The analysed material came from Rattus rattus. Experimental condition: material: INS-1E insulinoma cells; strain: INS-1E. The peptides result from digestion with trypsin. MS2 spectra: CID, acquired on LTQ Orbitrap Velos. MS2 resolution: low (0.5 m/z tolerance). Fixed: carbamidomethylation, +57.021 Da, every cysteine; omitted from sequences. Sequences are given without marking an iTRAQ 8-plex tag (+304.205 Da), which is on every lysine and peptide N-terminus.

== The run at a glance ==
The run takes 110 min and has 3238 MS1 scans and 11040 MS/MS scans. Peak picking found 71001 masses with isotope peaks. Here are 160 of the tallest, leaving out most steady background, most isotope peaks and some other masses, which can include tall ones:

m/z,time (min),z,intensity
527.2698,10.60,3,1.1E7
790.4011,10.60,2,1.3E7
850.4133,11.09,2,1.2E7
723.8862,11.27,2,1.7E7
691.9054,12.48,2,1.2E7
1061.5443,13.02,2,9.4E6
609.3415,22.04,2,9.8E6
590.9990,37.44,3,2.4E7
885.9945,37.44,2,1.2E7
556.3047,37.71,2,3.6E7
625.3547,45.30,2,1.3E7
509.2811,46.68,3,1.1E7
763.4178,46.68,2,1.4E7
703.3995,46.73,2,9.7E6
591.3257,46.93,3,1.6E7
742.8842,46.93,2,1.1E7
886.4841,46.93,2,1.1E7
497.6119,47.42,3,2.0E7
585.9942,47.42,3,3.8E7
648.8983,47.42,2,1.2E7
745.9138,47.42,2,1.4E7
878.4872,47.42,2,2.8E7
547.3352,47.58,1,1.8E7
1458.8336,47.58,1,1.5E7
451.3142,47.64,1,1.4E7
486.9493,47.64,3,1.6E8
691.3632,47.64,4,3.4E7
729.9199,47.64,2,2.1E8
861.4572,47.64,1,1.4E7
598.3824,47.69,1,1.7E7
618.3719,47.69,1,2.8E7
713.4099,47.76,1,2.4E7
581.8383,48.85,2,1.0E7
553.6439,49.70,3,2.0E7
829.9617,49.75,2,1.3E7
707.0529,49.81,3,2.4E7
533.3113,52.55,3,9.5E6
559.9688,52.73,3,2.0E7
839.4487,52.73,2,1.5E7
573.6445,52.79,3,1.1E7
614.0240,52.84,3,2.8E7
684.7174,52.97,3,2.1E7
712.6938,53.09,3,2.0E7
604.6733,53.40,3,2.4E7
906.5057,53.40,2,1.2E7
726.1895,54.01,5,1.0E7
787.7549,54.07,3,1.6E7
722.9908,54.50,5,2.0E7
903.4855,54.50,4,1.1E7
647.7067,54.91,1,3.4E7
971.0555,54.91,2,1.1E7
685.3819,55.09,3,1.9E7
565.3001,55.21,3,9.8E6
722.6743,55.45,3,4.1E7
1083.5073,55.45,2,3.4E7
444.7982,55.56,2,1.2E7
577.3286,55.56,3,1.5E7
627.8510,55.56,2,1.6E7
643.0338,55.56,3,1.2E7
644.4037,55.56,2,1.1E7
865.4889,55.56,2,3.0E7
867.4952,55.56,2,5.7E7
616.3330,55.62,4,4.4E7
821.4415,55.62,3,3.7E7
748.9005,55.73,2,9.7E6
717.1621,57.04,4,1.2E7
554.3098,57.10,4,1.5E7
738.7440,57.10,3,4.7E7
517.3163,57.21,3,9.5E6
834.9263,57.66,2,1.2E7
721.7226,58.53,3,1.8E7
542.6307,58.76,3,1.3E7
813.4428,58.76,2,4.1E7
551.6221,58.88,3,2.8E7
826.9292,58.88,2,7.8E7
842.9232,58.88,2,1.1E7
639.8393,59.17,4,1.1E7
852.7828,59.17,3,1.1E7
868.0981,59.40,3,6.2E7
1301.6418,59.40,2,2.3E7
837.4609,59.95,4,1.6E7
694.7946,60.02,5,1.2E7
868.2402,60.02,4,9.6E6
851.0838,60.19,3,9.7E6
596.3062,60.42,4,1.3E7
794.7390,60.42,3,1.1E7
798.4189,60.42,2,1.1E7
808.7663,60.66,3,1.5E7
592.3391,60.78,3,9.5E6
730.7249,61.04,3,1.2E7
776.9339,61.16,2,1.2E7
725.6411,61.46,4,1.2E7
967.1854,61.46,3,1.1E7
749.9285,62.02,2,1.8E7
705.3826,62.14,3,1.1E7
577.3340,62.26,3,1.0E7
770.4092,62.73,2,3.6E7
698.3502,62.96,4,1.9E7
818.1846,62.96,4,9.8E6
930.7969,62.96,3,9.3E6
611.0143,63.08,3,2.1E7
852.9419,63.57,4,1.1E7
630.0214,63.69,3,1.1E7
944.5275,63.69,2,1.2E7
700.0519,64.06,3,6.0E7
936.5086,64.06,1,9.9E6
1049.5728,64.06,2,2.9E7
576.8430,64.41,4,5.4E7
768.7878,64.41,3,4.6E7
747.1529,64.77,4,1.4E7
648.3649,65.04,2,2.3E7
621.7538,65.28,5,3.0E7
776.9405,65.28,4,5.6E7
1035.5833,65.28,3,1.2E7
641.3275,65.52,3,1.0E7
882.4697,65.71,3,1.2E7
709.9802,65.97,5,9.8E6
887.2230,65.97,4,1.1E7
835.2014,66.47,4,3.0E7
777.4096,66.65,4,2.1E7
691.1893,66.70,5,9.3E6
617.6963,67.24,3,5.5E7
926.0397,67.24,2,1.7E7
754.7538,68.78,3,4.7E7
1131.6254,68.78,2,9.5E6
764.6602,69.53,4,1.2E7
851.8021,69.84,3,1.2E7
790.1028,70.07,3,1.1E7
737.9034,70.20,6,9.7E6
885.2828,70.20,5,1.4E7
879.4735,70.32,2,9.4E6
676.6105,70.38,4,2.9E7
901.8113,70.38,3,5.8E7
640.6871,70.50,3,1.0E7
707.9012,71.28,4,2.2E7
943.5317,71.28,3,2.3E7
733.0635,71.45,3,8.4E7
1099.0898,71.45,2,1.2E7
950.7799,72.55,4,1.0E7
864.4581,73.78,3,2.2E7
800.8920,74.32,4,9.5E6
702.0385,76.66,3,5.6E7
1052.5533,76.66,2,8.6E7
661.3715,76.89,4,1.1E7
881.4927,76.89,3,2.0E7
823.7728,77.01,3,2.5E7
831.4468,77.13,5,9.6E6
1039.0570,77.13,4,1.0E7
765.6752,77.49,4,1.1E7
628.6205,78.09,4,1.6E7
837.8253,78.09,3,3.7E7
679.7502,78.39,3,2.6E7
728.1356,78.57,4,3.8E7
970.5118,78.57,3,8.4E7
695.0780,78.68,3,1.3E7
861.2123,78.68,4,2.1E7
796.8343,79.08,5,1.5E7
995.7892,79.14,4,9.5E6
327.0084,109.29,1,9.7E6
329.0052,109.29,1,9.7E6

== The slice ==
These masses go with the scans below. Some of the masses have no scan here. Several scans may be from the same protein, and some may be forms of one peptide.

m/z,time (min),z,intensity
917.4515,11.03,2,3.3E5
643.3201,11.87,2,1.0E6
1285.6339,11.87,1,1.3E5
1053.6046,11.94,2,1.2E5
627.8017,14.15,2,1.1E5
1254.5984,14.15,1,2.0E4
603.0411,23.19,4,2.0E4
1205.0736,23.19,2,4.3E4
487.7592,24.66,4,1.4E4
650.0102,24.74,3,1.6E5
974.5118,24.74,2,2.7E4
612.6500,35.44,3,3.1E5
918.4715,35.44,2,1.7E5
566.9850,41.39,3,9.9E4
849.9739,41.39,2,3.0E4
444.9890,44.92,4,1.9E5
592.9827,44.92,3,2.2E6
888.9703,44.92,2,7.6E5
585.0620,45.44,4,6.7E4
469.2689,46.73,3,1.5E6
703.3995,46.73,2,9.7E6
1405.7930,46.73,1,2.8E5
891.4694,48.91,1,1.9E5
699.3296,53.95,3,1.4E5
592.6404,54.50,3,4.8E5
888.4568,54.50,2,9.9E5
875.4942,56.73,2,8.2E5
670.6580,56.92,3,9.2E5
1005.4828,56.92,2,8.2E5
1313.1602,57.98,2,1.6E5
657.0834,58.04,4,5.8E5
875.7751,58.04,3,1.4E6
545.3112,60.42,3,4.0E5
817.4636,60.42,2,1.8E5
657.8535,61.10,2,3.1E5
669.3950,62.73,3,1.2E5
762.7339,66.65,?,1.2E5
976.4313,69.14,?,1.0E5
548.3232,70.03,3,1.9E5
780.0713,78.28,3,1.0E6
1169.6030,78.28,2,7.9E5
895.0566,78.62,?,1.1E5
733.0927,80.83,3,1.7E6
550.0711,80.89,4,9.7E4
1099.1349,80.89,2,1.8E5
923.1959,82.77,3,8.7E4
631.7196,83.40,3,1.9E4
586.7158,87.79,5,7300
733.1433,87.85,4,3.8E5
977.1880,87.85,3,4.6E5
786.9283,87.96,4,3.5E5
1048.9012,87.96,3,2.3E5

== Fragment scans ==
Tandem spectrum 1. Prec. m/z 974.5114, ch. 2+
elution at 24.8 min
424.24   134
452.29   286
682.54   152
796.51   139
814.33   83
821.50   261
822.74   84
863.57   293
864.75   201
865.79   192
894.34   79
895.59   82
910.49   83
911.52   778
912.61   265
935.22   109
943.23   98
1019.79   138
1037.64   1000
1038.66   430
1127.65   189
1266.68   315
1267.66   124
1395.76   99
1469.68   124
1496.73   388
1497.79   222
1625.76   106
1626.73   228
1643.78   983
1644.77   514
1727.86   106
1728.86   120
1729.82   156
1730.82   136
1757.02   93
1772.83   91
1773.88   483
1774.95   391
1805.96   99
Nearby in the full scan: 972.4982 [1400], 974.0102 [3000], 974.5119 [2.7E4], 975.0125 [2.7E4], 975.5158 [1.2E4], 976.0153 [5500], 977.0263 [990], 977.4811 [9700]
First choice: FTENDSEKVDR, very strong, 99%
Peak labels: y6 1037.64, b5 911.52, b10 1773.88, y6 iso1 1038.66, b10 iso1 1774.95, y10 1496.73, y8 1266.68, b1 452.29, b5 iso1 912.61, y4 821.50, y10 iso1 1497.79, b7 1127.65, b3 682.54, b4 796.51, a1 424.24, y8 iso1 1267.66, y9 1395.76, b5-NH3 894.34

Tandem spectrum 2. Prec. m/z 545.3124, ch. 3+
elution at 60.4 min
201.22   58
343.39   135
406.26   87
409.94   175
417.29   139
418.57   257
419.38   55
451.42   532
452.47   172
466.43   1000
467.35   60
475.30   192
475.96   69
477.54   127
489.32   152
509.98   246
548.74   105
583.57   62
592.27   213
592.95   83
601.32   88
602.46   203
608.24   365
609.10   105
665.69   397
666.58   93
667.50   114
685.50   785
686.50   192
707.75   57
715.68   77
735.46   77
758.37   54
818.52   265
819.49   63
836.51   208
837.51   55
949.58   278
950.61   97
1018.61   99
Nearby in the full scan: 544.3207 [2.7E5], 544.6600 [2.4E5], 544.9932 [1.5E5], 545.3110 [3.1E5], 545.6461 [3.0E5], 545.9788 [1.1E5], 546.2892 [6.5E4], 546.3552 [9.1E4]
First choice: SDVETIFSK, very strong, 99%
Peak labels: b6-H2O 2+ 466.43, y3 685.50, y1 451.42, b6 949.58, b5-H2O 818.52, b8 2+ 592.27, b5 836.51, b6 2+ 475.30, y3 iso1 686.50, b5-H2O 2+ 409.94, y1 iso1 452.47, b2-H2O 489.32, y3 2+ 343.39, y3-H2O 667.50, b7 2+ 548.74, b6 iso1 950.61, b4 735.46, b5-H2O iso1 819.49, b8-H2O 2+ 583.57, b5 iso1 837.51

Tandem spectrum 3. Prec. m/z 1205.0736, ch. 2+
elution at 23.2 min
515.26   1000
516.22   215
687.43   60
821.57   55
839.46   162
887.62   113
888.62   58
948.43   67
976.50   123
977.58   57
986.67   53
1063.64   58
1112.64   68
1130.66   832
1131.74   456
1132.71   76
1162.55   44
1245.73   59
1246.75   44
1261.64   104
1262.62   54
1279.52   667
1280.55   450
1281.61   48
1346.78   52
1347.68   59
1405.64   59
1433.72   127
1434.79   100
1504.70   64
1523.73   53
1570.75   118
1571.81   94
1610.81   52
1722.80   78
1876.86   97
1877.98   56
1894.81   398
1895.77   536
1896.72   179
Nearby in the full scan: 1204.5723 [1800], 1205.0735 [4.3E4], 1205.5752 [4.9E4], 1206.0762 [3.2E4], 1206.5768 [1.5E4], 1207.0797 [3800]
First choice: SSSGSEHSTDGSVSLGDGPVSR, strong, 90%
Peak labels: y5 515.26, y12 1130.66, b10 1279.52, b17 iso1 1895.77, y12 iso1 1131.74, b10 iso1 1280.55, b17 1894.81, y5 iso1 516.22, b6 839.46, y15 1433.72, b7 976.50, y16 1570.75, y9 887.62, b10-H2O 1261.64, y15 iso1 1434.79, b17-H2O 1876.86, y16 iso1 1571.81, b15 1722.80, y12-H2O 1112.64, a7 948.43, b13-H2O 1504.70, y7 687.43, b12-H2O 1405.64, y13 1245.73, y9 iso1 888.62, b8 1063.64, b7 iso1 977.58, b17-H2O iso1 1877.98, b6-H2O 821.57, y10 986.67, y14 1346.78, y13 iso1 1246.75

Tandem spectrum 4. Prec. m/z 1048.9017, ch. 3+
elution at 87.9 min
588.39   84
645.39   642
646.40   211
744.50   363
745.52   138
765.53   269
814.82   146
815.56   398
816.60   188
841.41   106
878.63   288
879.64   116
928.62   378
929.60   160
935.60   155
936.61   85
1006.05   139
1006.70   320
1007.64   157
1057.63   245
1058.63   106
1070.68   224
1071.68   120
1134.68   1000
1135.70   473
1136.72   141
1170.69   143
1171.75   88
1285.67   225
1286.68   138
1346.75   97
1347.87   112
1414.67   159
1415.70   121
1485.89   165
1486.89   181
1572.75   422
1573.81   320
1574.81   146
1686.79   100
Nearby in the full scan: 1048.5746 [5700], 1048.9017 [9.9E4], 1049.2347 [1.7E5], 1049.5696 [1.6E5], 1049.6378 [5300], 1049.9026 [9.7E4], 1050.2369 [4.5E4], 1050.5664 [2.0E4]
First choice: M(+15.99)LTVLGAQPDLLSAEDLELAVGHLYR, very strong, 99%
Peak labels: b8 1134.68, y5 645.39, b8 iso1 1135.70, y14 1572.75, y7 815.56, y8 928.62, y6 744.50, y14 iso1 1573.81, b5 878.63, b4 765.53, y9 1057.63, y11 1285.67, y5 iso1 646.40, y7 iso1 816.60, y13 or b25 2+ 1485.89, y8 iso1 929.60, y12 1414.67, b6 935.60, y10 1170.69, y18 2+ 1006.05, y6 iso1 745.52, y11 iso1 1286.68, y12 iso1 1415.70, b5 iso1 879.64, y9 iso1 1058.63, b10 1346.75, y10 iso1 1171.75, b6 iso1 936.61, y4 588.39

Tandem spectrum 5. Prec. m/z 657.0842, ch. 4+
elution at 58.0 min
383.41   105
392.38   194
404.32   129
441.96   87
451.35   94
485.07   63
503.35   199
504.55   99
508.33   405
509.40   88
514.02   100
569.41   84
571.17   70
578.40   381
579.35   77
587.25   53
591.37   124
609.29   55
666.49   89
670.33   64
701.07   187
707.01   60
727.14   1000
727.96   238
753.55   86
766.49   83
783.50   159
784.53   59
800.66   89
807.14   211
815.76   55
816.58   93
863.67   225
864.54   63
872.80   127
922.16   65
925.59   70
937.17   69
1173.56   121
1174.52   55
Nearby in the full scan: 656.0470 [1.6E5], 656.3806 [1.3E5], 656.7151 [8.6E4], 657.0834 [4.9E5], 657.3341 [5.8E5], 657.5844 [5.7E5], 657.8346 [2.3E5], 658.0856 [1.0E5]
First choice: VVYSGDTM(+15.99)PCEALVQM(+15.99)GK, very strong, 99%
Peak labels: y10 2+ 727.14, y2 508.33, b13-H2O 2+ 863.67, b12-H2O 2+ 807.14, b2 503.35, y4 2+ 392.38, y4 783.50, b1 404.32, b13 2+ 872.80, b8 1173.56, b7 2+ 514.02, y1 451.35, y11 2+ 800.66, b3 666.49, y2 iso1 509.40, y5 2+ 441.96, b4 753.55, y4-NH3 766.49, b6 925.59, y14 2+ 937.17, b14 2+ 922.16, b10-H2O 2+ 707.01, y4 iso1 784.53, b12 2+ 815.76, b8 iso1 1174.52

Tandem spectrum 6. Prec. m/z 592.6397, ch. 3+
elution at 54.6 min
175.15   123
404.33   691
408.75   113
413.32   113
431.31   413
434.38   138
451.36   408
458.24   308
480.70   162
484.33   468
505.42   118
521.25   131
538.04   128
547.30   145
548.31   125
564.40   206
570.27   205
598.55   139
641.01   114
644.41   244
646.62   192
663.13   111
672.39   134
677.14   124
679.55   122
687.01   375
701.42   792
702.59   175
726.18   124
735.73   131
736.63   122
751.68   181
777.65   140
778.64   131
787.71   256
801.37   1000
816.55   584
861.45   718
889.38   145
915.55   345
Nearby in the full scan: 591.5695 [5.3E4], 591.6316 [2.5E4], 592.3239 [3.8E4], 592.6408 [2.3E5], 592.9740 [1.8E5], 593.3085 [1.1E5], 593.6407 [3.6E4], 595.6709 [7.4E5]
First choice: VPADEVCGCPLVR, very strong, 99%
Peak labels: b12 2+ 801.37, y6 701.42, y7 861.45, b1 404.33, b5 816.55, y4 484.33, y7 2+ 431.31, y12 2+ 687.01, b6 915.55, b6 2+ 458.24, y5 644.41, y6 iso1 702.59, y8 2+ 480.70, y1 175.15

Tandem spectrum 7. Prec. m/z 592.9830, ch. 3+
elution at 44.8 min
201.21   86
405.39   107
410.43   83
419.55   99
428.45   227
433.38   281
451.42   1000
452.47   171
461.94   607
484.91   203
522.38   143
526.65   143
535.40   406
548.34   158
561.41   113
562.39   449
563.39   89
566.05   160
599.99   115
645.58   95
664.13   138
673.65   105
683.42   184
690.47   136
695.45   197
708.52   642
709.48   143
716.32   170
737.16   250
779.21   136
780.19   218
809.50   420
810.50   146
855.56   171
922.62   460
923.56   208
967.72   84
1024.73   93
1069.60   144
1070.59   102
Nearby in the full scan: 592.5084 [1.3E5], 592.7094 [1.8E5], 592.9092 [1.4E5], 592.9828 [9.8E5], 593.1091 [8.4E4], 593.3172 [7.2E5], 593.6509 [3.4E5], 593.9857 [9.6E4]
First choice: QDFNLM(+15.99)EQK, very strong, 99%
Peak labels: y1 451.42, y3 708.52, b5 2+ 461.94, b5 922.62, b4 809.50, b6 2+ 535.40, b1 433.38, y4 2+ 428.45, b5 iso1 923.56, y5 2+ 484.91, b3 695.45, y1 iso1 452.47, y4 855.56, b2 548.34, b4 iso1 810.50, b6 1069.60, y3 iso1 709.48, b8 2+ or y8-H2O 2+ 664.13, y3-H2O 690.47, b7 2+ 599.99, y2-H2O 561.41, a1 or b4 2+ 405.39, b6 iso1 1070.59

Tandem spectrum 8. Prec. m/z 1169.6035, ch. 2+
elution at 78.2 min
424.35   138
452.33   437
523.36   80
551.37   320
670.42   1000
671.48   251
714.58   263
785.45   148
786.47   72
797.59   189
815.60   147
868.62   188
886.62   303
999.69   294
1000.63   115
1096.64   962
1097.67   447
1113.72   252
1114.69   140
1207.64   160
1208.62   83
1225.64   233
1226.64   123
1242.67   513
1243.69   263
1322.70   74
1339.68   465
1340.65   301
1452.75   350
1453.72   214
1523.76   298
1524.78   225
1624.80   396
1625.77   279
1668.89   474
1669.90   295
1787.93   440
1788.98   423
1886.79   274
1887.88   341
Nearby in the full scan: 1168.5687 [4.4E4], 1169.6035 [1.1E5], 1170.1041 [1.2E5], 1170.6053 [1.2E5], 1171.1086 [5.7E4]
First choice: FVYTALNEPTIDYGFQR, very strong, 99%
Peak labels: y5 670.42, y9 1096.64, b8 1242.67, b12 1668.89, y11 1339.68, y9 iso1 1097.67, y15 1787.93, b1 452.33, y15 iso1 1788.98, y14 1624.80, y12 1452.75, y16 iso1 1887.88, b2 551.37, b5 886.62, y11 iso1 1340.65, y13 1523.76, b12 iso1 1669.90, b6 999.69, y14 iso1 1625.77, y16 1886.79, b8 iso1 1243.69, b3 714.58, b7 1113.72, y5 iso1 671.48, y10 1225.64, y13 iso1 1524.78, y12 iso1 1453.72, b4-H2O 797.59, b5-H2O 868.62, y10-H2O 1207.64, y6 785.45, b4 815.60, b7 iso1 1114.69, a1 424.35, y10 iso1 1226.64, b6 iso1 1000.63, a2 523.36, y6 iso1 786.47

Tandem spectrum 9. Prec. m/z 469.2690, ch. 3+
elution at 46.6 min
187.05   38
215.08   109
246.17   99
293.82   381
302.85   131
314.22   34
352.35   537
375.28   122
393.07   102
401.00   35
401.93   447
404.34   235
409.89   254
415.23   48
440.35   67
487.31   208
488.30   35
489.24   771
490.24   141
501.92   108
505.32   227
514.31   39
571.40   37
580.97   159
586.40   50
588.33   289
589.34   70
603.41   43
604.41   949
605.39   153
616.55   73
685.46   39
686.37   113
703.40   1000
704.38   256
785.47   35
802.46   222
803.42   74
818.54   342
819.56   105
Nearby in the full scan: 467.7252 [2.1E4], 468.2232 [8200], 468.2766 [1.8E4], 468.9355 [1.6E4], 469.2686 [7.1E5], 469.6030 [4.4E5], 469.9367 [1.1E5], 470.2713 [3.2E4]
First choice: VTVVDVNEAR, very strong, 99%
Peak labels: y6 703.40, b3 604.41, y4 489.24, y6 2+ 352.35, y7 2+ 401.93, b5 818.54, y5 588.33, y6 iso1 704.38, b5 2+ 409.89, b1 404.34, b2 505.32, y7 802.46, b2-H2O 487.31, b8 2+ 580.97, b3 iso1 605.39, y4 iso1 490.24, b3 2+ 302.85, y3 375.28, y6-NH3 686.37, y9 2+ 501.92, b5 iso1 819.56, y2 246.17, y7 iso1 803.42, b9 2+ 616.55, y5 iso1 589.34, b3-H2O 586.40, b4-H2O 685.46, y5-NH3 571.40, b2-H2O iso1 488.30, b5-H2O 2+ 401.00, y7-NH3 785.47

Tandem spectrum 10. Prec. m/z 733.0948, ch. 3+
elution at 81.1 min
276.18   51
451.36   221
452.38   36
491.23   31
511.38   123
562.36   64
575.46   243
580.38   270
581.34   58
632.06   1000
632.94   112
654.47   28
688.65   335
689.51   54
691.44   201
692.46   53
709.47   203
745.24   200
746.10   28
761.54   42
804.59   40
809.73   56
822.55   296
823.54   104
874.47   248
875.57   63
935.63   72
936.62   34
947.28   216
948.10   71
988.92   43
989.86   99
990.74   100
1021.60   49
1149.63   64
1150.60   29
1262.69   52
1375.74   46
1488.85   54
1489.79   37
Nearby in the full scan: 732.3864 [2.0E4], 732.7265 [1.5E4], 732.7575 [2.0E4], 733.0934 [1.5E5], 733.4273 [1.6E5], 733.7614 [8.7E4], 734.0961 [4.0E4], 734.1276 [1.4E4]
First choice: QQEALFQLLIEEK, very strong, 99%
Peak labels: b8 2+ 632.06, b9 2+ 688.65, y4 822.55, y2 580.38, b5 874.47, b7 2+ 575.46, y1 451.36, y3 709.47, y3-H2O 691.44, b10 2+ 745.24, b6 2+ 511.38, y4 iso1 823.54, y5 935.63, b7 1149.63, y2-H2O 562.36, b5 iso1 875.57, y2 iso1 581.34, b11 2+ 809.73, b10 1488.85, b8 1262.69, b6 1021.60, b9 1375.74, b4 761.54, y4-H2O 804.59, b10 iso1 1489.79, y1 iso1 452.38, y5 iso1 936.62, b7 iso1 1150.60

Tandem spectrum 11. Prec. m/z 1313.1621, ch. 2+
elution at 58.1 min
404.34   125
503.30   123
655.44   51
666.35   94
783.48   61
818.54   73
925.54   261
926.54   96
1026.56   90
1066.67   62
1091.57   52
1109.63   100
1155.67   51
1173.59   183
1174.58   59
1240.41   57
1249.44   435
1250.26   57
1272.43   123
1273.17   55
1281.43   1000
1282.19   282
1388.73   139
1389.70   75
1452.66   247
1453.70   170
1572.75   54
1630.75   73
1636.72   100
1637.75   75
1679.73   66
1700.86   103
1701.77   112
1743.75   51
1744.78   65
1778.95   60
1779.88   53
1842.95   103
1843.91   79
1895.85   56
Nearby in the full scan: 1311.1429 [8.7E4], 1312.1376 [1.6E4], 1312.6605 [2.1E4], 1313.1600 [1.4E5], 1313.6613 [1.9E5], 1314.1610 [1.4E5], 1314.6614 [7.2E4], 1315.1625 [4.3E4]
The same neutral mass as scan 5, at another charge and at about the same time. Recurring here: scan 5's b1, b2, b3, b6, b8 and y4.
First choice: VVYSGDTM(+15.99)PCEALVQM(+15.99)GK, very strong, 99%
Peak labels: b6 925.54, y10 1452.66, b8 1173.59, y10 iso1 1453.70, b1 404.34, b2 503.30, y12 iso1 1701.77, b14 1842.95, y12 1700.86, b6 iso1 926.54, b3 666.35, b7 1026.56, b14 iso1 1843.91, b12 1630.75, b13 iso1 1744.78, y7 1066.67, y4 783.48, b8 iso1 1174.58, y3 655.44, b13 1743.75, b8-H2O 1155.67

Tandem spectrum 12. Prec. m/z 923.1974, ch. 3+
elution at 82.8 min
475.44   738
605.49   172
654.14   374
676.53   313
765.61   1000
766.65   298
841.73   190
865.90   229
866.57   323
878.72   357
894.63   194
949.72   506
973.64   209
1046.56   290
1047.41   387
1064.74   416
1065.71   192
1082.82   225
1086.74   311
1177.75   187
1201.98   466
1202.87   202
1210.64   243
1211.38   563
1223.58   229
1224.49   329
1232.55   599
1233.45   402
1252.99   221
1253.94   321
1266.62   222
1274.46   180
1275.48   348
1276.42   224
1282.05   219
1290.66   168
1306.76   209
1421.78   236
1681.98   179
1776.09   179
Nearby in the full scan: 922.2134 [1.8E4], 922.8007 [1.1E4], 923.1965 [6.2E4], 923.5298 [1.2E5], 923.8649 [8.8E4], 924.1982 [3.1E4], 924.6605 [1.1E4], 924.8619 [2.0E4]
First choice: SHIQIPPGLTELLQGYTVEVLR, very weak, 25%; else ELLW(+31.99)NLQLLSEITRVDGK, very weak, 25%
More than one peptide fits the precursor and some of the fragments.
Peak labels for the leading candidate: y9 1064.74, b5-NH3 866.57, y9-H2O 1046.56, y16 2+ 894.63, y9 iso1 1065.71, y10 1177.75, y11 1290.66

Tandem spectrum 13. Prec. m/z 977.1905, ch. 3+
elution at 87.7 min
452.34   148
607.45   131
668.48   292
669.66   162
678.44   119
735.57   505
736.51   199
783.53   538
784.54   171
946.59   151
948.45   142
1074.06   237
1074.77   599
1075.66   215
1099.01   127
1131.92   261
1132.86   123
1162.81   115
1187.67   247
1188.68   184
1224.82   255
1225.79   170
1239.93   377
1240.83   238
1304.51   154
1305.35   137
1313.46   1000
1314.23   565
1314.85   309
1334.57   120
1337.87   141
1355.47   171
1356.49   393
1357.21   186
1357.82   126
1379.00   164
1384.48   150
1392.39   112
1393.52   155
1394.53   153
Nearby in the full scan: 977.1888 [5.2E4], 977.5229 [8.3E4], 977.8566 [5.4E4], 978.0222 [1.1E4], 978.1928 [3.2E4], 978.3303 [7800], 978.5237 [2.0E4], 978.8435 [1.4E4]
First choice: FTDDYQLFEELGKGAFSVVR, very strong, 99%
Peak labels: b4 783.53, y7 735.57, y19 2+ 1239.93, b3 668.48, y17 2+ 1131.92, y9 1224.82, b7 1187.67, y16 2+ 1074.06, y7 iso1 736.51, b7 iso1 1188.68, b4 iso1 784.54, y9 iso1 1225.79, b5 946.59, b1 452.34, y10 1337.87, y5 607.45, y6 678.44

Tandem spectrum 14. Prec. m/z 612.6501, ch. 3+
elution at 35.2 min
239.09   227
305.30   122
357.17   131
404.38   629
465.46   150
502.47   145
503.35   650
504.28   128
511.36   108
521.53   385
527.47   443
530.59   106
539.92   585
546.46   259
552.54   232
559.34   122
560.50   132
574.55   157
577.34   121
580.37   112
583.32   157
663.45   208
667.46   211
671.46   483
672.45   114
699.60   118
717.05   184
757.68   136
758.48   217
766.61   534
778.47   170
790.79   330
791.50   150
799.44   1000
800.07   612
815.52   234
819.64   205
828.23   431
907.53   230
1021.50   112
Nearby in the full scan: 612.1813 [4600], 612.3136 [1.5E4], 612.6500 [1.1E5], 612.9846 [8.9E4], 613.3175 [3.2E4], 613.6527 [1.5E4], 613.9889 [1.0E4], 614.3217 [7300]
First choice: VVCDENGSKGY, very strong, 99%
Peak labels: b9 2+ 799.44, b2 503.35, b1 404.38, b7 2+ 539.92, y3 671.46, b10 2+ 828.23, y5 815.52, b5 907.53, y2 239.09, y4 758.48, y9 2+ 667.46, b3 663.45, y10 2+ 717.05, b4 778.47, b8 2+ 583.32, b8-H2O 2+ 574.55, y6 2+ 465.46, b6-H2O 2+ 502.47, b2 iso1 504.28, y3 iso1 672.45, b6 1021.50, b6 2+ 511.36

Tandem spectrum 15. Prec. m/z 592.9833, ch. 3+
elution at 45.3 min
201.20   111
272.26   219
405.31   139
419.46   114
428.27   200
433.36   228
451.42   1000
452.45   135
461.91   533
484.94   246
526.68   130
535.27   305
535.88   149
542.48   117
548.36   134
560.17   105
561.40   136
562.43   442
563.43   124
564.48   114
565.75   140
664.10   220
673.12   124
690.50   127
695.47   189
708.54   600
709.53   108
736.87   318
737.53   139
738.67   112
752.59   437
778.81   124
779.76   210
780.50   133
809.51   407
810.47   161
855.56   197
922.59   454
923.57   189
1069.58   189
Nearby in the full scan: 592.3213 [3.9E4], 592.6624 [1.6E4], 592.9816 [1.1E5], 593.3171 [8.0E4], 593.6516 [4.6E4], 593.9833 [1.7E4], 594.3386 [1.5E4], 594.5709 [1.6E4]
The same precursor as scan 7. Recurring here: that scan's b5 2+, b6, b6 2+, y1, y3, y4, y4 2+ and y5 2+.
First choice: QDFNLM(+15.99)EQK, very strong, 99%
Peak labels: y1 451.42, y3 708.54, b5 2+ 461.91, b5 922.59, y2-NH3 562.43, b4 809.51, b6 2+ 535.27, y5 2+ 484.94, b1 433.36, b8 2+ or y8-H2O 2+ 664.10, y4 2+ 428.27, y4 855.56, b5 iso1 923.57, b6 1069.58, b3 695.47, b4 iso1 810.47, b4 2+ or a1 405.31, y2-H2O 561.40, y1 iso1 452.45, b2 548.36, y3-H2O 690.50, y8 2+ 673.12, y2-NH3 iso1 563.43, y4-H2O 2+ 419.46, y3 iso1 709.53

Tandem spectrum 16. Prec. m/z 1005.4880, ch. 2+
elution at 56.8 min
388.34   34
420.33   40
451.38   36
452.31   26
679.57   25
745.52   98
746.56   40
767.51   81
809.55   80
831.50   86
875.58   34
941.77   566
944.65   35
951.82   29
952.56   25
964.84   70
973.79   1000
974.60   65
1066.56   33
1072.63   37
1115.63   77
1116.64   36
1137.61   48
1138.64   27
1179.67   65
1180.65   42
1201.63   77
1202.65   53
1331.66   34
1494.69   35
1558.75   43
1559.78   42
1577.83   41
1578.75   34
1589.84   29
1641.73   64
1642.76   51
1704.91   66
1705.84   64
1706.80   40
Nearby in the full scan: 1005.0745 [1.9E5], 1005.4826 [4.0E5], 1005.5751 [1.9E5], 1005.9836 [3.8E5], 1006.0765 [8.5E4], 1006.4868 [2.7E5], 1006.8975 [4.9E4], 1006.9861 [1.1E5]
First choice: M(+15.99)YTDIQEPM(+15.99)FTAAR, strong, 90%
Peak labels: b4 831.50, y7 809.55, b7 1201.63, y10 1179.67, b7 iso1 1202.65, y13 1558.75, y13 iso1 1559.78, y10 iso1 1180.65, b6 1072.63, b5 944.65, y9 1066.56, b1 452.31

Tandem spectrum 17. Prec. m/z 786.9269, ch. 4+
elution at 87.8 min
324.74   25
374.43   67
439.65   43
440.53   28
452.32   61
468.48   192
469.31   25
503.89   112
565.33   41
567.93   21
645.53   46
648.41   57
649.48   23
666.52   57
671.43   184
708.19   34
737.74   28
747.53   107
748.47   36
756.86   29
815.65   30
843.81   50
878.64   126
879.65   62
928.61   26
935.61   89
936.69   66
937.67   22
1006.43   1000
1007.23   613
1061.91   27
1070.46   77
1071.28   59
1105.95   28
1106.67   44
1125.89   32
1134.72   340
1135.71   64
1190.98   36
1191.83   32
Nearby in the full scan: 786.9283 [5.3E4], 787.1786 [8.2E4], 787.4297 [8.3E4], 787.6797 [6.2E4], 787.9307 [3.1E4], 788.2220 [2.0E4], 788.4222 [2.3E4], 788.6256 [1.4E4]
The same neutral mass as scan 4, in a different charge state and at about the same time. The peaks in common include that scan's b5, b6, b8, y5, y7, y8 and y18 2+.
First choice: M(+15.99)LTVLGAQPDLLSAEDLELAVGHLYR, very strong, 99%
Peak labels: y18 2+ 1006.43, b8 1134.72, b6 2+ 468.48, y18 3+ 671.43, b5 878.64, b7 2+ 503.89, b4-H2O 747.53, b6 935.61, y19 2+ 1070.46, b6 iso1 936.69, b8 iso1 1135.71, b5 iso1 879.65, b1 452.32, b3 666.52, b3-H2O 648.41, y15 2+ 843.81, y5 645.53, b2 565.33, b4-H2O iso1 748.47, y22 2+ 1190.98, y7 815.65, y20 2+ 1105.95, y8 928.61, b3-H2O iso1 649.48

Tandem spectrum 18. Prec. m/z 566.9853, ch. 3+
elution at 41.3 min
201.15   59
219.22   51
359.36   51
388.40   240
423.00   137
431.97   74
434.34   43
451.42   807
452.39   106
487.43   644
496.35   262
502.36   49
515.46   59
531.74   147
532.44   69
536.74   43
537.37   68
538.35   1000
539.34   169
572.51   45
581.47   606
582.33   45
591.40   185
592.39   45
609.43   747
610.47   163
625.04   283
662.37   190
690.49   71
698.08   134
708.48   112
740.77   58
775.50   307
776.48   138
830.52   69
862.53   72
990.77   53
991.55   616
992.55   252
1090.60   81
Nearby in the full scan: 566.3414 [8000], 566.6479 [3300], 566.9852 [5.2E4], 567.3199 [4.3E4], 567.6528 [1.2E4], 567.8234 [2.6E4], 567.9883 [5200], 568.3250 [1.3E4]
First choice: DNQLSEVASK, very strong, 99%
Peak labels: y2 538.35, y1 451.42, y3 609.43, b6-H2O 2+ 487.43, b6 991.55, b8 2+ 581.47, b4 775.50, b9 2+ 625.04, b6 2+ 496.35, b6 iso1 992.55, b4 2+ 388.40, b3 662.37, y3-H2O 591.40, y2 iso1 539.34, y3 iso1 610.47, b4 iso1 776.48, b5-H2O 2+ 423.00, y4 708.48, y1 iso1 452.39, b7 1090.60, b5 2+ 431.97, b5 862.53, y4-H2O 690.49, b8-H2O 2+ 572.51, y1-NH3 434.34, b7-H2O 2+ 536.74

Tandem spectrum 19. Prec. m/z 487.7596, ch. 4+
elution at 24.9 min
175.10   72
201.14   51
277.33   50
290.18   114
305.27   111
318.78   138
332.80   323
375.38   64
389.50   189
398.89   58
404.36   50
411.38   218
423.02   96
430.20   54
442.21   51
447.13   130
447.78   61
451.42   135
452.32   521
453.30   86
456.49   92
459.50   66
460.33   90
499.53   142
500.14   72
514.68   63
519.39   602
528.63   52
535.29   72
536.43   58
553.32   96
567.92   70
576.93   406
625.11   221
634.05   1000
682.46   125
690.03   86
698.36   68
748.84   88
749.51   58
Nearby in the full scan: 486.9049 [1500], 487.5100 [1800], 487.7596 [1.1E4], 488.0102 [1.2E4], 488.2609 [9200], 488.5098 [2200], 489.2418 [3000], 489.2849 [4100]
First choice: FTENDSEKVDR, very strong, 99%
Peak labels: y8 2+ 634.05, y6 2+ 519.39, b1 452.32, y7 2+ 576.93, y8-H2O 2+ 625.11, y4 2+ 411.38, b3 682.46, y2 290.18, y8 3+ 423.02, b2 553.32, b5 2+ 456.49, y10 2+ 748.84, b1 iso1 453.30, b2-H2O 535.29, y1 175.10, y7-H2O 2+ 567.92, y9 2+ 698.36

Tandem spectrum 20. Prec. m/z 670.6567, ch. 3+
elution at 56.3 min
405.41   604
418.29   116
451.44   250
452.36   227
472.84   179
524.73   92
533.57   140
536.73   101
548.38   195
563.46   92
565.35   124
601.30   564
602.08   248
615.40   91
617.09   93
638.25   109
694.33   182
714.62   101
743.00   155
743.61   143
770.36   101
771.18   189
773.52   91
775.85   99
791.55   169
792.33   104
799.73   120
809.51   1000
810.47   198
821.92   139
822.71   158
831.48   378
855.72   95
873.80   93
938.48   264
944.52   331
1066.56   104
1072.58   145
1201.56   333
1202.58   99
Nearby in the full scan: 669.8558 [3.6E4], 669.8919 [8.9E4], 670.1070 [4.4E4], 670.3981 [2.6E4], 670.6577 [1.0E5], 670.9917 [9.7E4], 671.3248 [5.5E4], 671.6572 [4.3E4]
The same neutral mass as scan 16, in a different charge state and at about the same time. Shared peaks include that scan's b4, b5, b6, b7, y7 and y9.
First choice: M(+15.99)YTDIQEPM(+15.99)FTAAR, very strong, 99%
Peak labels: y7 809.51, y7 2+ 405.41, b7 2+ 601.30, b4 831.48, b7 1201.56, b5 944.52, y8 938.48, y7 iso1 810.47, y6-H2O 694.33, b6 1072.58, y5 565.35, y4 418.29, y9 1066.56, b7 iso1 1202.58, b2 615.40

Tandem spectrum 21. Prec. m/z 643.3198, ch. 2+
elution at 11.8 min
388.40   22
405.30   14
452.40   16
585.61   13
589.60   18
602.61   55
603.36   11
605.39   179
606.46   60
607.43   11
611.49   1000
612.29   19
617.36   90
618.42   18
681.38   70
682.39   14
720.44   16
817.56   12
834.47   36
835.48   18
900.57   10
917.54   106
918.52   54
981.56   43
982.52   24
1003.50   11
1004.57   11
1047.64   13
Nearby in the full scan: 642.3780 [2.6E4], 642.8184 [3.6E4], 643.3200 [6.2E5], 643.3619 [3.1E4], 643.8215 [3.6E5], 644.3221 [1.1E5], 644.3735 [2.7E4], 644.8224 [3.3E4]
First choice: M(+15.99)NDSLTER, strong, 90%
Peak labels: y5 605.39, b3 681.38, y5 iso1 606.46, y7 834.47, b6 982.52, y7 iso1 835.48, b3 iso1 682.39, y3 405.30

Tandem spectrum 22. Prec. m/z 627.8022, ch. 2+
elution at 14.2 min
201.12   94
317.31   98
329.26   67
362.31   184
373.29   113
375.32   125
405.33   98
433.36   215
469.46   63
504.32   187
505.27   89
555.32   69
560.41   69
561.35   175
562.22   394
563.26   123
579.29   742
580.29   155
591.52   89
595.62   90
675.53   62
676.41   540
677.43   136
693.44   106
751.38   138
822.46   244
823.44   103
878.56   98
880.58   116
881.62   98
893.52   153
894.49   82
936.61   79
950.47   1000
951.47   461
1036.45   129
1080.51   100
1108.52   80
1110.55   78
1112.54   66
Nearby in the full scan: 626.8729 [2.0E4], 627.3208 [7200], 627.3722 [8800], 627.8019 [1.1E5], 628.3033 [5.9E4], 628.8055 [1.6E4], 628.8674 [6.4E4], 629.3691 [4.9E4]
First choice: GAAGDW(+31.99)GER, strong, 90%
Peak labels: y4 579.29, b5 676.41, y4-NH3 562.22, y7 822.46, b2 433.36, b3 504.32, b1 362.31, b4 561.35, y4 iso1 580.29, y8 893.52, y6 751.38, b5 iso1 677.43, y4-NH3 iso1 563.26, y7 iso1 823.44, b8 1080.51, a2 405.33, b6 894.49

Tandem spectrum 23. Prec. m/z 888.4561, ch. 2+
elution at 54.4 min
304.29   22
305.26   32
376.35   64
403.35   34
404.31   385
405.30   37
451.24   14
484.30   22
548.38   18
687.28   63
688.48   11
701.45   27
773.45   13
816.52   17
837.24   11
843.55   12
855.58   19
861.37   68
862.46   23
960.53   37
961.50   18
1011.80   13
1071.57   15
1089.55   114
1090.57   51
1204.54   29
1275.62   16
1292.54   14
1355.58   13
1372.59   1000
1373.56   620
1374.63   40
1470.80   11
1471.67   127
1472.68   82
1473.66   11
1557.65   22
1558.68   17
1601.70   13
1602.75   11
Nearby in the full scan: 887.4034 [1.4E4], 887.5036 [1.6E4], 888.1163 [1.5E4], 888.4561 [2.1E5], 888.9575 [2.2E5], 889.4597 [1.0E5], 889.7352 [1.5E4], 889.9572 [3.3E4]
The same neutral mass as scan 6, in a different charge state and at about the same time. The peaks in common include that scan's b1, y4, y6 and y7.
First choice: VPADEVCGCPLVR, very strong, 99%
Peak labels: y12 1372.59, y12 iso1 1373.56, b1 404.31, y9 1089.55, y7 861.37, a1 376.35, y9 iso1 1090.57, b1 iso1 405.30, y8 960.53, y10 1204.54, y6 701.45, y7 iso1 862.46, y4 484.30, y8 iso1 961.50

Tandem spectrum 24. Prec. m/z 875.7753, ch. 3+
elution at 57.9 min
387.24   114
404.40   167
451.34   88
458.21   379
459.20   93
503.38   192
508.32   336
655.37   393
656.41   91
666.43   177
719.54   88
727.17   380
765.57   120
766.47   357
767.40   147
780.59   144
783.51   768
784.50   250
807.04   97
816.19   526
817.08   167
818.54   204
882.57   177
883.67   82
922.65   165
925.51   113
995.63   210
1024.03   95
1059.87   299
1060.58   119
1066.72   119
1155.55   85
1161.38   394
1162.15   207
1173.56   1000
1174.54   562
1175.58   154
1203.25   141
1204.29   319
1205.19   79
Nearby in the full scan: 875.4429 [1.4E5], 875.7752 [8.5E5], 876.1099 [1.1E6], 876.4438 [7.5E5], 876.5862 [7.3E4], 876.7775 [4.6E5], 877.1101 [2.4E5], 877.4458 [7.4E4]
Same neutral mass as scan 5, in a different charge state and at about the same time. Recurring here: that scan's b3, b6, b8, b12 2+, y1, y2, y4 and y10 2+.
First choice: VVYSGDTM(+15.99)PCEALVQM(+15.99)GK, very strong, 99%
Peak labels: b8 1173.56, y4 783.51, b8 iso1 1174.54, b12 2+ 816.19, y3 655.37, y10 2+ 727.17, y4-NH3 766.47, y2 508.32, b16 2+ 1059.87, y4 iso1 784.50, y6 995.63, b2 503.38, b3 666.43, y5 882.57, b1 404.40, y4-NH3 iso1 767.40, b11 2+ 780.59, y7 1066.72, b6 925.51, b12-H2O 2+ 807.04, y3 iso1 656.41, y1 451.34, b8-H2O 1155.55, y5 iso1 883.67

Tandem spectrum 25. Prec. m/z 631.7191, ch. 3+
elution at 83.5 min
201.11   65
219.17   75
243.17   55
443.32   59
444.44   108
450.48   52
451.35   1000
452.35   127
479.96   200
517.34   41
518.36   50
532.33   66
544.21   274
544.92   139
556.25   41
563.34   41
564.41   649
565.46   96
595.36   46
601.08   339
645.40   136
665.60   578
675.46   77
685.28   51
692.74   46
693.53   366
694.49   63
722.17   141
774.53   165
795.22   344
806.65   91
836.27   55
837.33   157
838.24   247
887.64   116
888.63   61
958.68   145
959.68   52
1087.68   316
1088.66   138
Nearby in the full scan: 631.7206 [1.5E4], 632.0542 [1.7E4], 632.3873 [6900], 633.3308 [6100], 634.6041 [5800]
First choice: NLIELAELELK, very strong, 99%
Peak labels: y1 451.35, y2 564.41, b9 2+ 665.60, y3 693.53, b8 2+ 601.08, b7 1087.68, b7 2+ 544.21, b6 2+ 479.96, b4 774.53, b6 958.68, b10 2+ 722.17, b7 iso1 1088.66, b3 645.40, y1 iso1 452.35, b5 887.64, b5 2+ 444.44, y2 iso1 565.46, y4 806.65, y3-H2O 675.46, b2 532.33, y3 iso1 694.49, b5 iso1 888.63, b6 iso1 959.68

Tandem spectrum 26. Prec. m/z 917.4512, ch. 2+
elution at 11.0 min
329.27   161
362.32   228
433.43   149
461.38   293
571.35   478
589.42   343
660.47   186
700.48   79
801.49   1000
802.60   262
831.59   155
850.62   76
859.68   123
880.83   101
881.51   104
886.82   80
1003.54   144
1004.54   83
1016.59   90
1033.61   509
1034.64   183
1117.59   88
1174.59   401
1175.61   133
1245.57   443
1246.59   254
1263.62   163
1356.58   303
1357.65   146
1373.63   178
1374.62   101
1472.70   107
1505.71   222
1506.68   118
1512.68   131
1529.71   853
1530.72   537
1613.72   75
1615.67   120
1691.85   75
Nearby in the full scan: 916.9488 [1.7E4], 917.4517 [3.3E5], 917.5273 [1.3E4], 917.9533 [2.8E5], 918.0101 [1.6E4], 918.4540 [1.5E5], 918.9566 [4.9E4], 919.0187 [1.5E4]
First choice: GVQAGNSDTEGGQPGR, very strong, 99%
Peak labels: y8 801.49, b8 1033.61, y6 571.35, y13 1245.57, y12 1174.59, b3 589.42, b2 461.38, y8 iso1 802.60, y13 iso1 1246.59, b1 362.32, b13 1505.71, b4 660.47, b8 iso1 1034.64, y14 1373.63, b10 1263.62, y3 329.27, b6 831.59, a2 433.43, y10 1003.54, y12 iso1 1175.61, b13 iso1 1506.68, y15 1472.70, y14 iso1 1374.62, b8-NH3 1016.59, y11 1117.59, y10 iso1 1004.54

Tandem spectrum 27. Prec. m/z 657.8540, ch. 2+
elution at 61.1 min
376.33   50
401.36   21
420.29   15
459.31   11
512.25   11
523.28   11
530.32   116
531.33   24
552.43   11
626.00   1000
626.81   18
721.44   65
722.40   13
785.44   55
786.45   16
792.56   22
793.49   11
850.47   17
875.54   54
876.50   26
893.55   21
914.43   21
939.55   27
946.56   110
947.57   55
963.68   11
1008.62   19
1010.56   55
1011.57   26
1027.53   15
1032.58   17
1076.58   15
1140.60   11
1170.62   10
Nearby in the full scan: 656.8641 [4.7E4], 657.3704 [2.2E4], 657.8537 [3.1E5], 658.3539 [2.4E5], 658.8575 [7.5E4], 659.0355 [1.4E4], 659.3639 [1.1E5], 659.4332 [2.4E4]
First choice: AM(+15.99)FDEILR, strong, 90%
Peak labels: y4 530.32, b4 785.44, b6-NH3 1010.56, b1 376.33, y7 939.55, b6-NH3 iso1 1011.57, y4 iso1 531.33, y6 792.56, b5 914.43, y3 401.36, b4 iso1 786.45, b6 1027.53, b7 1140.60, y6 iso1 793.49

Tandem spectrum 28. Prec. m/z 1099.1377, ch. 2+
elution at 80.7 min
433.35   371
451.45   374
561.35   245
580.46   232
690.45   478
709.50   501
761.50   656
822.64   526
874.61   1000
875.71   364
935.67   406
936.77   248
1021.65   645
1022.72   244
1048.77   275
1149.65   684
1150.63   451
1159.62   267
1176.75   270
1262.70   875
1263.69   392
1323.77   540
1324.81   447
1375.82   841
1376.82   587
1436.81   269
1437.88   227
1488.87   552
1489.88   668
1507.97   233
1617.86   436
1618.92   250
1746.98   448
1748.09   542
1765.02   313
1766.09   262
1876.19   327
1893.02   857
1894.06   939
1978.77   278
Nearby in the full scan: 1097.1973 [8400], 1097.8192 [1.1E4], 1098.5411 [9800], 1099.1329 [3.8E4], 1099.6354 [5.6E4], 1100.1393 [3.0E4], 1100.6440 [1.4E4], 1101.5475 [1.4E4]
The same neutral mass as scan 10, in a different charge state and at about the same time. Shared peaks include scan 10's b8, b9, b10, y1, y2, y3, y4 and y5.
First choice: QQEALFQLLIEEK, very strong, 99%
Peak labels: b5 874.61, b8 1262.70, b9 1375.82, b7 1149.65, b4 761.50, b6 1021.65, b9 iso1 1376.82, b10 1488.87, y12-NH3 1748.09, y8 1323.77, y4 822.64, y3 709.50, b3 690.45, b7 iso1 1150.63, b12 1746.98, y8 iso1 1324.81, b11 1617.86, y5 935.67, b8 iso1 1263.69, y1 451.45, b1 433.35, b5 iso1 875.71, y12 1765.02, y6 1048.77, y7 1176.75, y9 1436.81, y12 iso1 1766.09, b11 iso1 1618.92, y5 iso1 936.77, b2 561.35, b6 iso1 1022.72, y10 1507.97, y2 580.46, y9 iso1 1437.88

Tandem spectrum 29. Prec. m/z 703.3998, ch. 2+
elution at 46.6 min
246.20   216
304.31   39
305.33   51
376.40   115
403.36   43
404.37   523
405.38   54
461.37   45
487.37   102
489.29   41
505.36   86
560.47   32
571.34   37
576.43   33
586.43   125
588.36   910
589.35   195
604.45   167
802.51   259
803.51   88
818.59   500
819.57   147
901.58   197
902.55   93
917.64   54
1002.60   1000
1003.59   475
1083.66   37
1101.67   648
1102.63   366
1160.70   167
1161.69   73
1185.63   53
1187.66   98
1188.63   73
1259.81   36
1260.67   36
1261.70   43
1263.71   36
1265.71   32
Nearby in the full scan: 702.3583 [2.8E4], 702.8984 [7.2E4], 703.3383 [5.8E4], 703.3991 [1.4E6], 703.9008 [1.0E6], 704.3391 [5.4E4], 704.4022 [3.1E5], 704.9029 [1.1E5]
The same neutral mass as scan 9, at another charge and at about the same time. Recurring here: scan 9's b1, b2, b3, b5, y2, y4, y5 and y7.
First choice: VTVVDVNEAR, very strong, 99%
Peak labels: y9 1002.60, y5 588.36, b1 404.37, b5 818.59, y9 iso1 1003.59, y7 802.51, y2 246.20, y8 901.58, y5 iso1 589.35, b8 1160.70, b3 604.45, b5 iso1 819.57, b3-H2O 586.43, a1 376.40, b2-H2O 487.37, y8 iso1 902.55, y7 iso1 803.51, b2 505.36, b8 iso1 1161.69, b1 iso1 405.38, b6 917.64, y4 489.29, y5-NH3 571.34, a3 576.43

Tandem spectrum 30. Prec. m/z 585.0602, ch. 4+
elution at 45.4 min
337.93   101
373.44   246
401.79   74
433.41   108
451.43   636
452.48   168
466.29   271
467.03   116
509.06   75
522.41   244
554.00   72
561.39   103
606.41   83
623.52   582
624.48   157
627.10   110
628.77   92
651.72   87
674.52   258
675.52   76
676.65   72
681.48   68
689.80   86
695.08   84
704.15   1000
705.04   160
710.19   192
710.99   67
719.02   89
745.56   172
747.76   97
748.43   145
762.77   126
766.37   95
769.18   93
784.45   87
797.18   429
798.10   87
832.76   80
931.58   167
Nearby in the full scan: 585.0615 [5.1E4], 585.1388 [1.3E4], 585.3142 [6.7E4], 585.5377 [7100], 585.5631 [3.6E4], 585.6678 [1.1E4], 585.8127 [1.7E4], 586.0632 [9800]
First choice: QAGLAGEPNPDCTVTAK, very strong, 99%
Peak labels: y10 2+ 704.15, y1 451.43, y3 623.52, y12 2+ 797.18, b4 674.52, y2 522.41, b5 745.56, y1 iso1 452.48, b7 931.58, y3 iso1 624.48, b1 433.41, b3 561.39, y10-H2O 2+ 695.08, y13 2+ 832.76, b4 iso1 675.52, b6 2+ 401.79

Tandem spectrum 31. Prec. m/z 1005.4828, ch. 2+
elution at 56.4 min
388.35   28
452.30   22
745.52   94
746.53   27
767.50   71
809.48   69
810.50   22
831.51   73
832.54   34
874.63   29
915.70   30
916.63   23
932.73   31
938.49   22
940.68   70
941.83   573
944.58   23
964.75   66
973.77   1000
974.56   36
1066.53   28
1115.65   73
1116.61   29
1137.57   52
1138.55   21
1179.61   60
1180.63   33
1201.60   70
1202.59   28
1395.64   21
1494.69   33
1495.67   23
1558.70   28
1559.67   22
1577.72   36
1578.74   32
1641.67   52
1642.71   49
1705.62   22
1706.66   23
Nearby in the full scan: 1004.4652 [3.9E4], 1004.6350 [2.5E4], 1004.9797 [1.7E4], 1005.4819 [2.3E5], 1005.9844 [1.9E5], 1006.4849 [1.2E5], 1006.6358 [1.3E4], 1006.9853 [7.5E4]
Same neutral mass as scan 20, in a different charge state and at about the same time. Recurring here: that scan's b4, b5, b7, y7, y8 and y9.
First choice: M(+15.99)YTDIQEPM(+15.99)FTAAR, strong, 90%
Peak labels: b4 831.51, b7 1201.60, y7 809.48, y10 1179.61, b4 iso1 832.54, y10 iso1 1180.63, b7 iso1 1202.59, y9 1066.53, y13 1558.70, b5 944.58, y7 iso1 810.50, y8 938.49, b1 452.30, y13 iso1 1559.67, y12 1395.64

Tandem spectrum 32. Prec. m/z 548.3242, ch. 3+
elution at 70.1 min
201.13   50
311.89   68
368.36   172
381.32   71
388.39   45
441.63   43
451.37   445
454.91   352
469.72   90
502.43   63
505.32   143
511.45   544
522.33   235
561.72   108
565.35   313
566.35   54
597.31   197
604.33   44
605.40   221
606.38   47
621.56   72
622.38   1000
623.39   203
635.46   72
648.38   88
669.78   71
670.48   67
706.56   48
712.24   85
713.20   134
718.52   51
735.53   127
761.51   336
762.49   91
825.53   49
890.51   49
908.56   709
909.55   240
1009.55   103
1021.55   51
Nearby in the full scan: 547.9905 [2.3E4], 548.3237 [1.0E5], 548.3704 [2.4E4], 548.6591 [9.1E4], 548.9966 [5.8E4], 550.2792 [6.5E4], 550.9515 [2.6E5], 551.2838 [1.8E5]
First choice: VEDLFIGNK, very strong, 99%
Peak labels: y3 622.38, b5 908.56, b6 2+ 511.45, y1 451.37, b5 2+ 454.91, b4 761.51, y2 565.35, b5 iso1 909.55, y3-NH3 605.40, y3 iso1 623.39, b8 2+ 597.31, y4 2+ 368.36, a2 505.32, y4 735.53, b4 iso1 762.49, b3 648.38, b4 2+ 381.32, y3 2+ 311.89, b6-H2O 2+ 502.43, y2 iso1 566.35, b6 1021.55, y4-NH3 718.52, b5-H2O 890.51, y3-NH3 iso1 606.38, y3-H2O 604.33

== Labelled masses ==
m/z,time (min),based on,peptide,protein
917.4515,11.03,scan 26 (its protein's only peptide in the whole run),GVQAGNSDTEGGQPGR,Acin1 (rests on one peptide)
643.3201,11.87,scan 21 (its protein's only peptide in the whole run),M(+15.99)NDSLTER,Tmem63a (rests on one peptide)
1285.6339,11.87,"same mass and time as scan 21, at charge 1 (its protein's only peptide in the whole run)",M(+15.99)NDSLTER,Tmem63a (rests on one peptide)
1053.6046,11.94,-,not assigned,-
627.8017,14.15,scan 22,GAAGDW(+31.99)GER,Nolc1
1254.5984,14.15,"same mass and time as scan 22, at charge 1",GAAGDW(+31.99)GER,Nolc1
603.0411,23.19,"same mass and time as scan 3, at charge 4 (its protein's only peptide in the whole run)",SSSGSEHSTDGSVSLGDGPVSR,Larp4 (rests on one peptide)
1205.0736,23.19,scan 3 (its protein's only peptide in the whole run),SSSGSEHSTDGSVSLGDGPVSR,Larp4 (rests on one peptide)
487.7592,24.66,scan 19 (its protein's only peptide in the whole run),FTENDSEKVDR,Ctnnbl1 (rests on one peptide)
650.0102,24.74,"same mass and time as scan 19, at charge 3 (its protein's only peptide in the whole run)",FTENDSEKVDR,Ctnnbl1 (rests on one peptide)
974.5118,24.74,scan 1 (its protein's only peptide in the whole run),FTENDSEKVDR,Ctnnbl1 (rests on one peptide)
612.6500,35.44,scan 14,VVCDENGSKGY,Pabpc1
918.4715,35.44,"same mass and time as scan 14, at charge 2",VVCDENGSKGY,Pabpc1
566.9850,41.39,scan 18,DNQLSEVASK,Nolc1
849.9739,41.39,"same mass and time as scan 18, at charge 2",DNQLSEVASK,Nolc1
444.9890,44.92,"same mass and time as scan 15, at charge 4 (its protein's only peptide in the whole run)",QDFNLM(+15.99)EQK,Add2 (rests on one peptide)
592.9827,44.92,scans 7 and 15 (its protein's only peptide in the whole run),QDFNLM(+15.99)EQK,Add2 (rests on one peptide)
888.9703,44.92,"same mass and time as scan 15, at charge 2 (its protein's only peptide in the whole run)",QDFNLM(+15.99)EQK,Add2 (rests on one peptide)
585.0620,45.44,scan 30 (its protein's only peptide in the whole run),QAGLAGEPNPDCTVTAK,Hint3 (rests on one peptide)
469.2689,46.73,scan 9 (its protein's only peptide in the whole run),VTVVDVNEAR,Ugdh (rests on one peptide)
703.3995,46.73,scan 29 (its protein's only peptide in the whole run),VTVVDVNEAR,Ugdh (rests on one peptide)
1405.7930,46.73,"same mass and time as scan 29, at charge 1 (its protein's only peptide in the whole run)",VTVVDVNEAR,Ugdh (rests on one peptide)
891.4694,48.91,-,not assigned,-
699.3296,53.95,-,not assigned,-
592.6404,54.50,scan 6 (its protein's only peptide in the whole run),VPADEVCGCPLVR,Cxxc1 (rests on one peptide)
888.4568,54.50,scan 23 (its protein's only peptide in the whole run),VPADEVCGCPLVR,Cxxc1 (rests on one peptide)
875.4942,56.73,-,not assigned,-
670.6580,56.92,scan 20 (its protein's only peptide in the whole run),M(+15.99)YTDIQEPM(+15.99)FTAAR,Ubqln4 (rests on one peptide)
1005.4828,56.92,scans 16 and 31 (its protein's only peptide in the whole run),M(+15.99)YTDIQEPM(+15.99)FTAAR,Ubqln4 (rests on one peptide)
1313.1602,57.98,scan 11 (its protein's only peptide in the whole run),VVYSGDTM(+15.99)PCEALVQM(+15.99)GK,Elac2 (rests on one peptide)
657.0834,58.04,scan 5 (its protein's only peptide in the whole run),VVYSGDTM(+15.99)PCEALVQM(+15.99)GK,Elac2 (rests on one peptide)
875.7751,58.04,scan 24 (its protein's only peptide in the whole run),VVYSGDTM(+15.99)PCEALVQM(+15.99)GK,Elac2 (rests on one peptide)
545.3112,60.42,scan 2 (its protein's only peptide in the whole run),SDVETIFSK,Raly (rests on one peptide)
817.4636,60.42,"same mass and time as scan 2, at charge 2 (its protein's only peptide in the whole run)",SDVETIFSK,Raly (rests on one peptide)
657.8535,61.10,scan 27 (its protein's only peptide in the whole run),AM(+15.99)FDEILR,HCLS1-binding protein 3 (A6HAL7) (rests on one peptide)
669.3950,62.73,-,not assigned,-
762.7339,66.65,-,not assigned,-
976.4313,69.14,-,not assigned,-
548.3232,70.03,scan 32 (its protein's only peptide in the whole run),VEDLFIGNK,Nme7 (rests on one peptide)
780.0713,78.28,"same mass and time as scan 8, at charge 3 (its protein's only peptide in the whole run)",FVYTALNEPTIDYGFQR,Ebf4 (rests on one peptide)
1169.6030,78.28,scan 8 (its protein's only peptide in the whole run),FVYTALNEPTIDYGFQR,Ebf4 (rests on one peptide)
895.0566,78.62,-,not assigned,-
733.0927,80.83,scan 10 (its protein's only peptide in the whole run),QQEALFQLLIEEK,Inpp1 (rests on one peptide)
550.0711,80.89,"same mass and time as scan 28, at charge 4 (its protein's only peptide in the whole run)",QQEALFQLLIEEK,Inpp1 (rests on one peptide)
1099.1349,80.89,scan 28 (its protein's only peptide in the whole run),QQEALFQLLIEEK,Inpp1 (rests on one peptide)
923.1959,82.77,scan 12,SHIQIPPGLTELLQGYTVEVLR (only a guess),-
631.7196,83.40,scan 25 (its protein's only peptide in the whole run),NLIELAELELK,Snx32 (rests on one peptide)
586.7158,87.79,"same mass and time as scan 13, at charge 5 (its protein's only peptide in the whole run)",FTDDYQLFEELGKGAFSVVR,Camk2g (rests on one peptide)
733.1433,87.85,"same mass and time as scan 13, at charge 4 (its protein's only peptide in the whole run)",FTDDYQLFEELGKGAFSVVR,Camk2g (rests on one peptide)
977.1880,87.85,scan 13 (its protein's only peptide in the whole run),FTDDYQLFEELGKGAFSVVR,Camk2g (rests on one peptide)
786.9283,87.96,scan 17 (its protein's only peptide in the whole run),M(+15.99)LTVLGAQPDLLSAEDLELAVGHLYR,Mms19 (rests on one peptide)
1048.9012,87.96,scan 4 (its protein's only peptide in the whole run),M(+15.99)LTVLGAQPDLLSAEDLELAVGHLYR,Mms19 (rests on one peptide)

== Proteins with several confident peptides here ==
- Scans 18 and 22: 2 peptides of Nucleolar and coiled-body phosphoprotein 1 (Nolc1, P41777, Rattus norvegicus). These scans cover residues 24-33 and 654-662 of its 704 residues.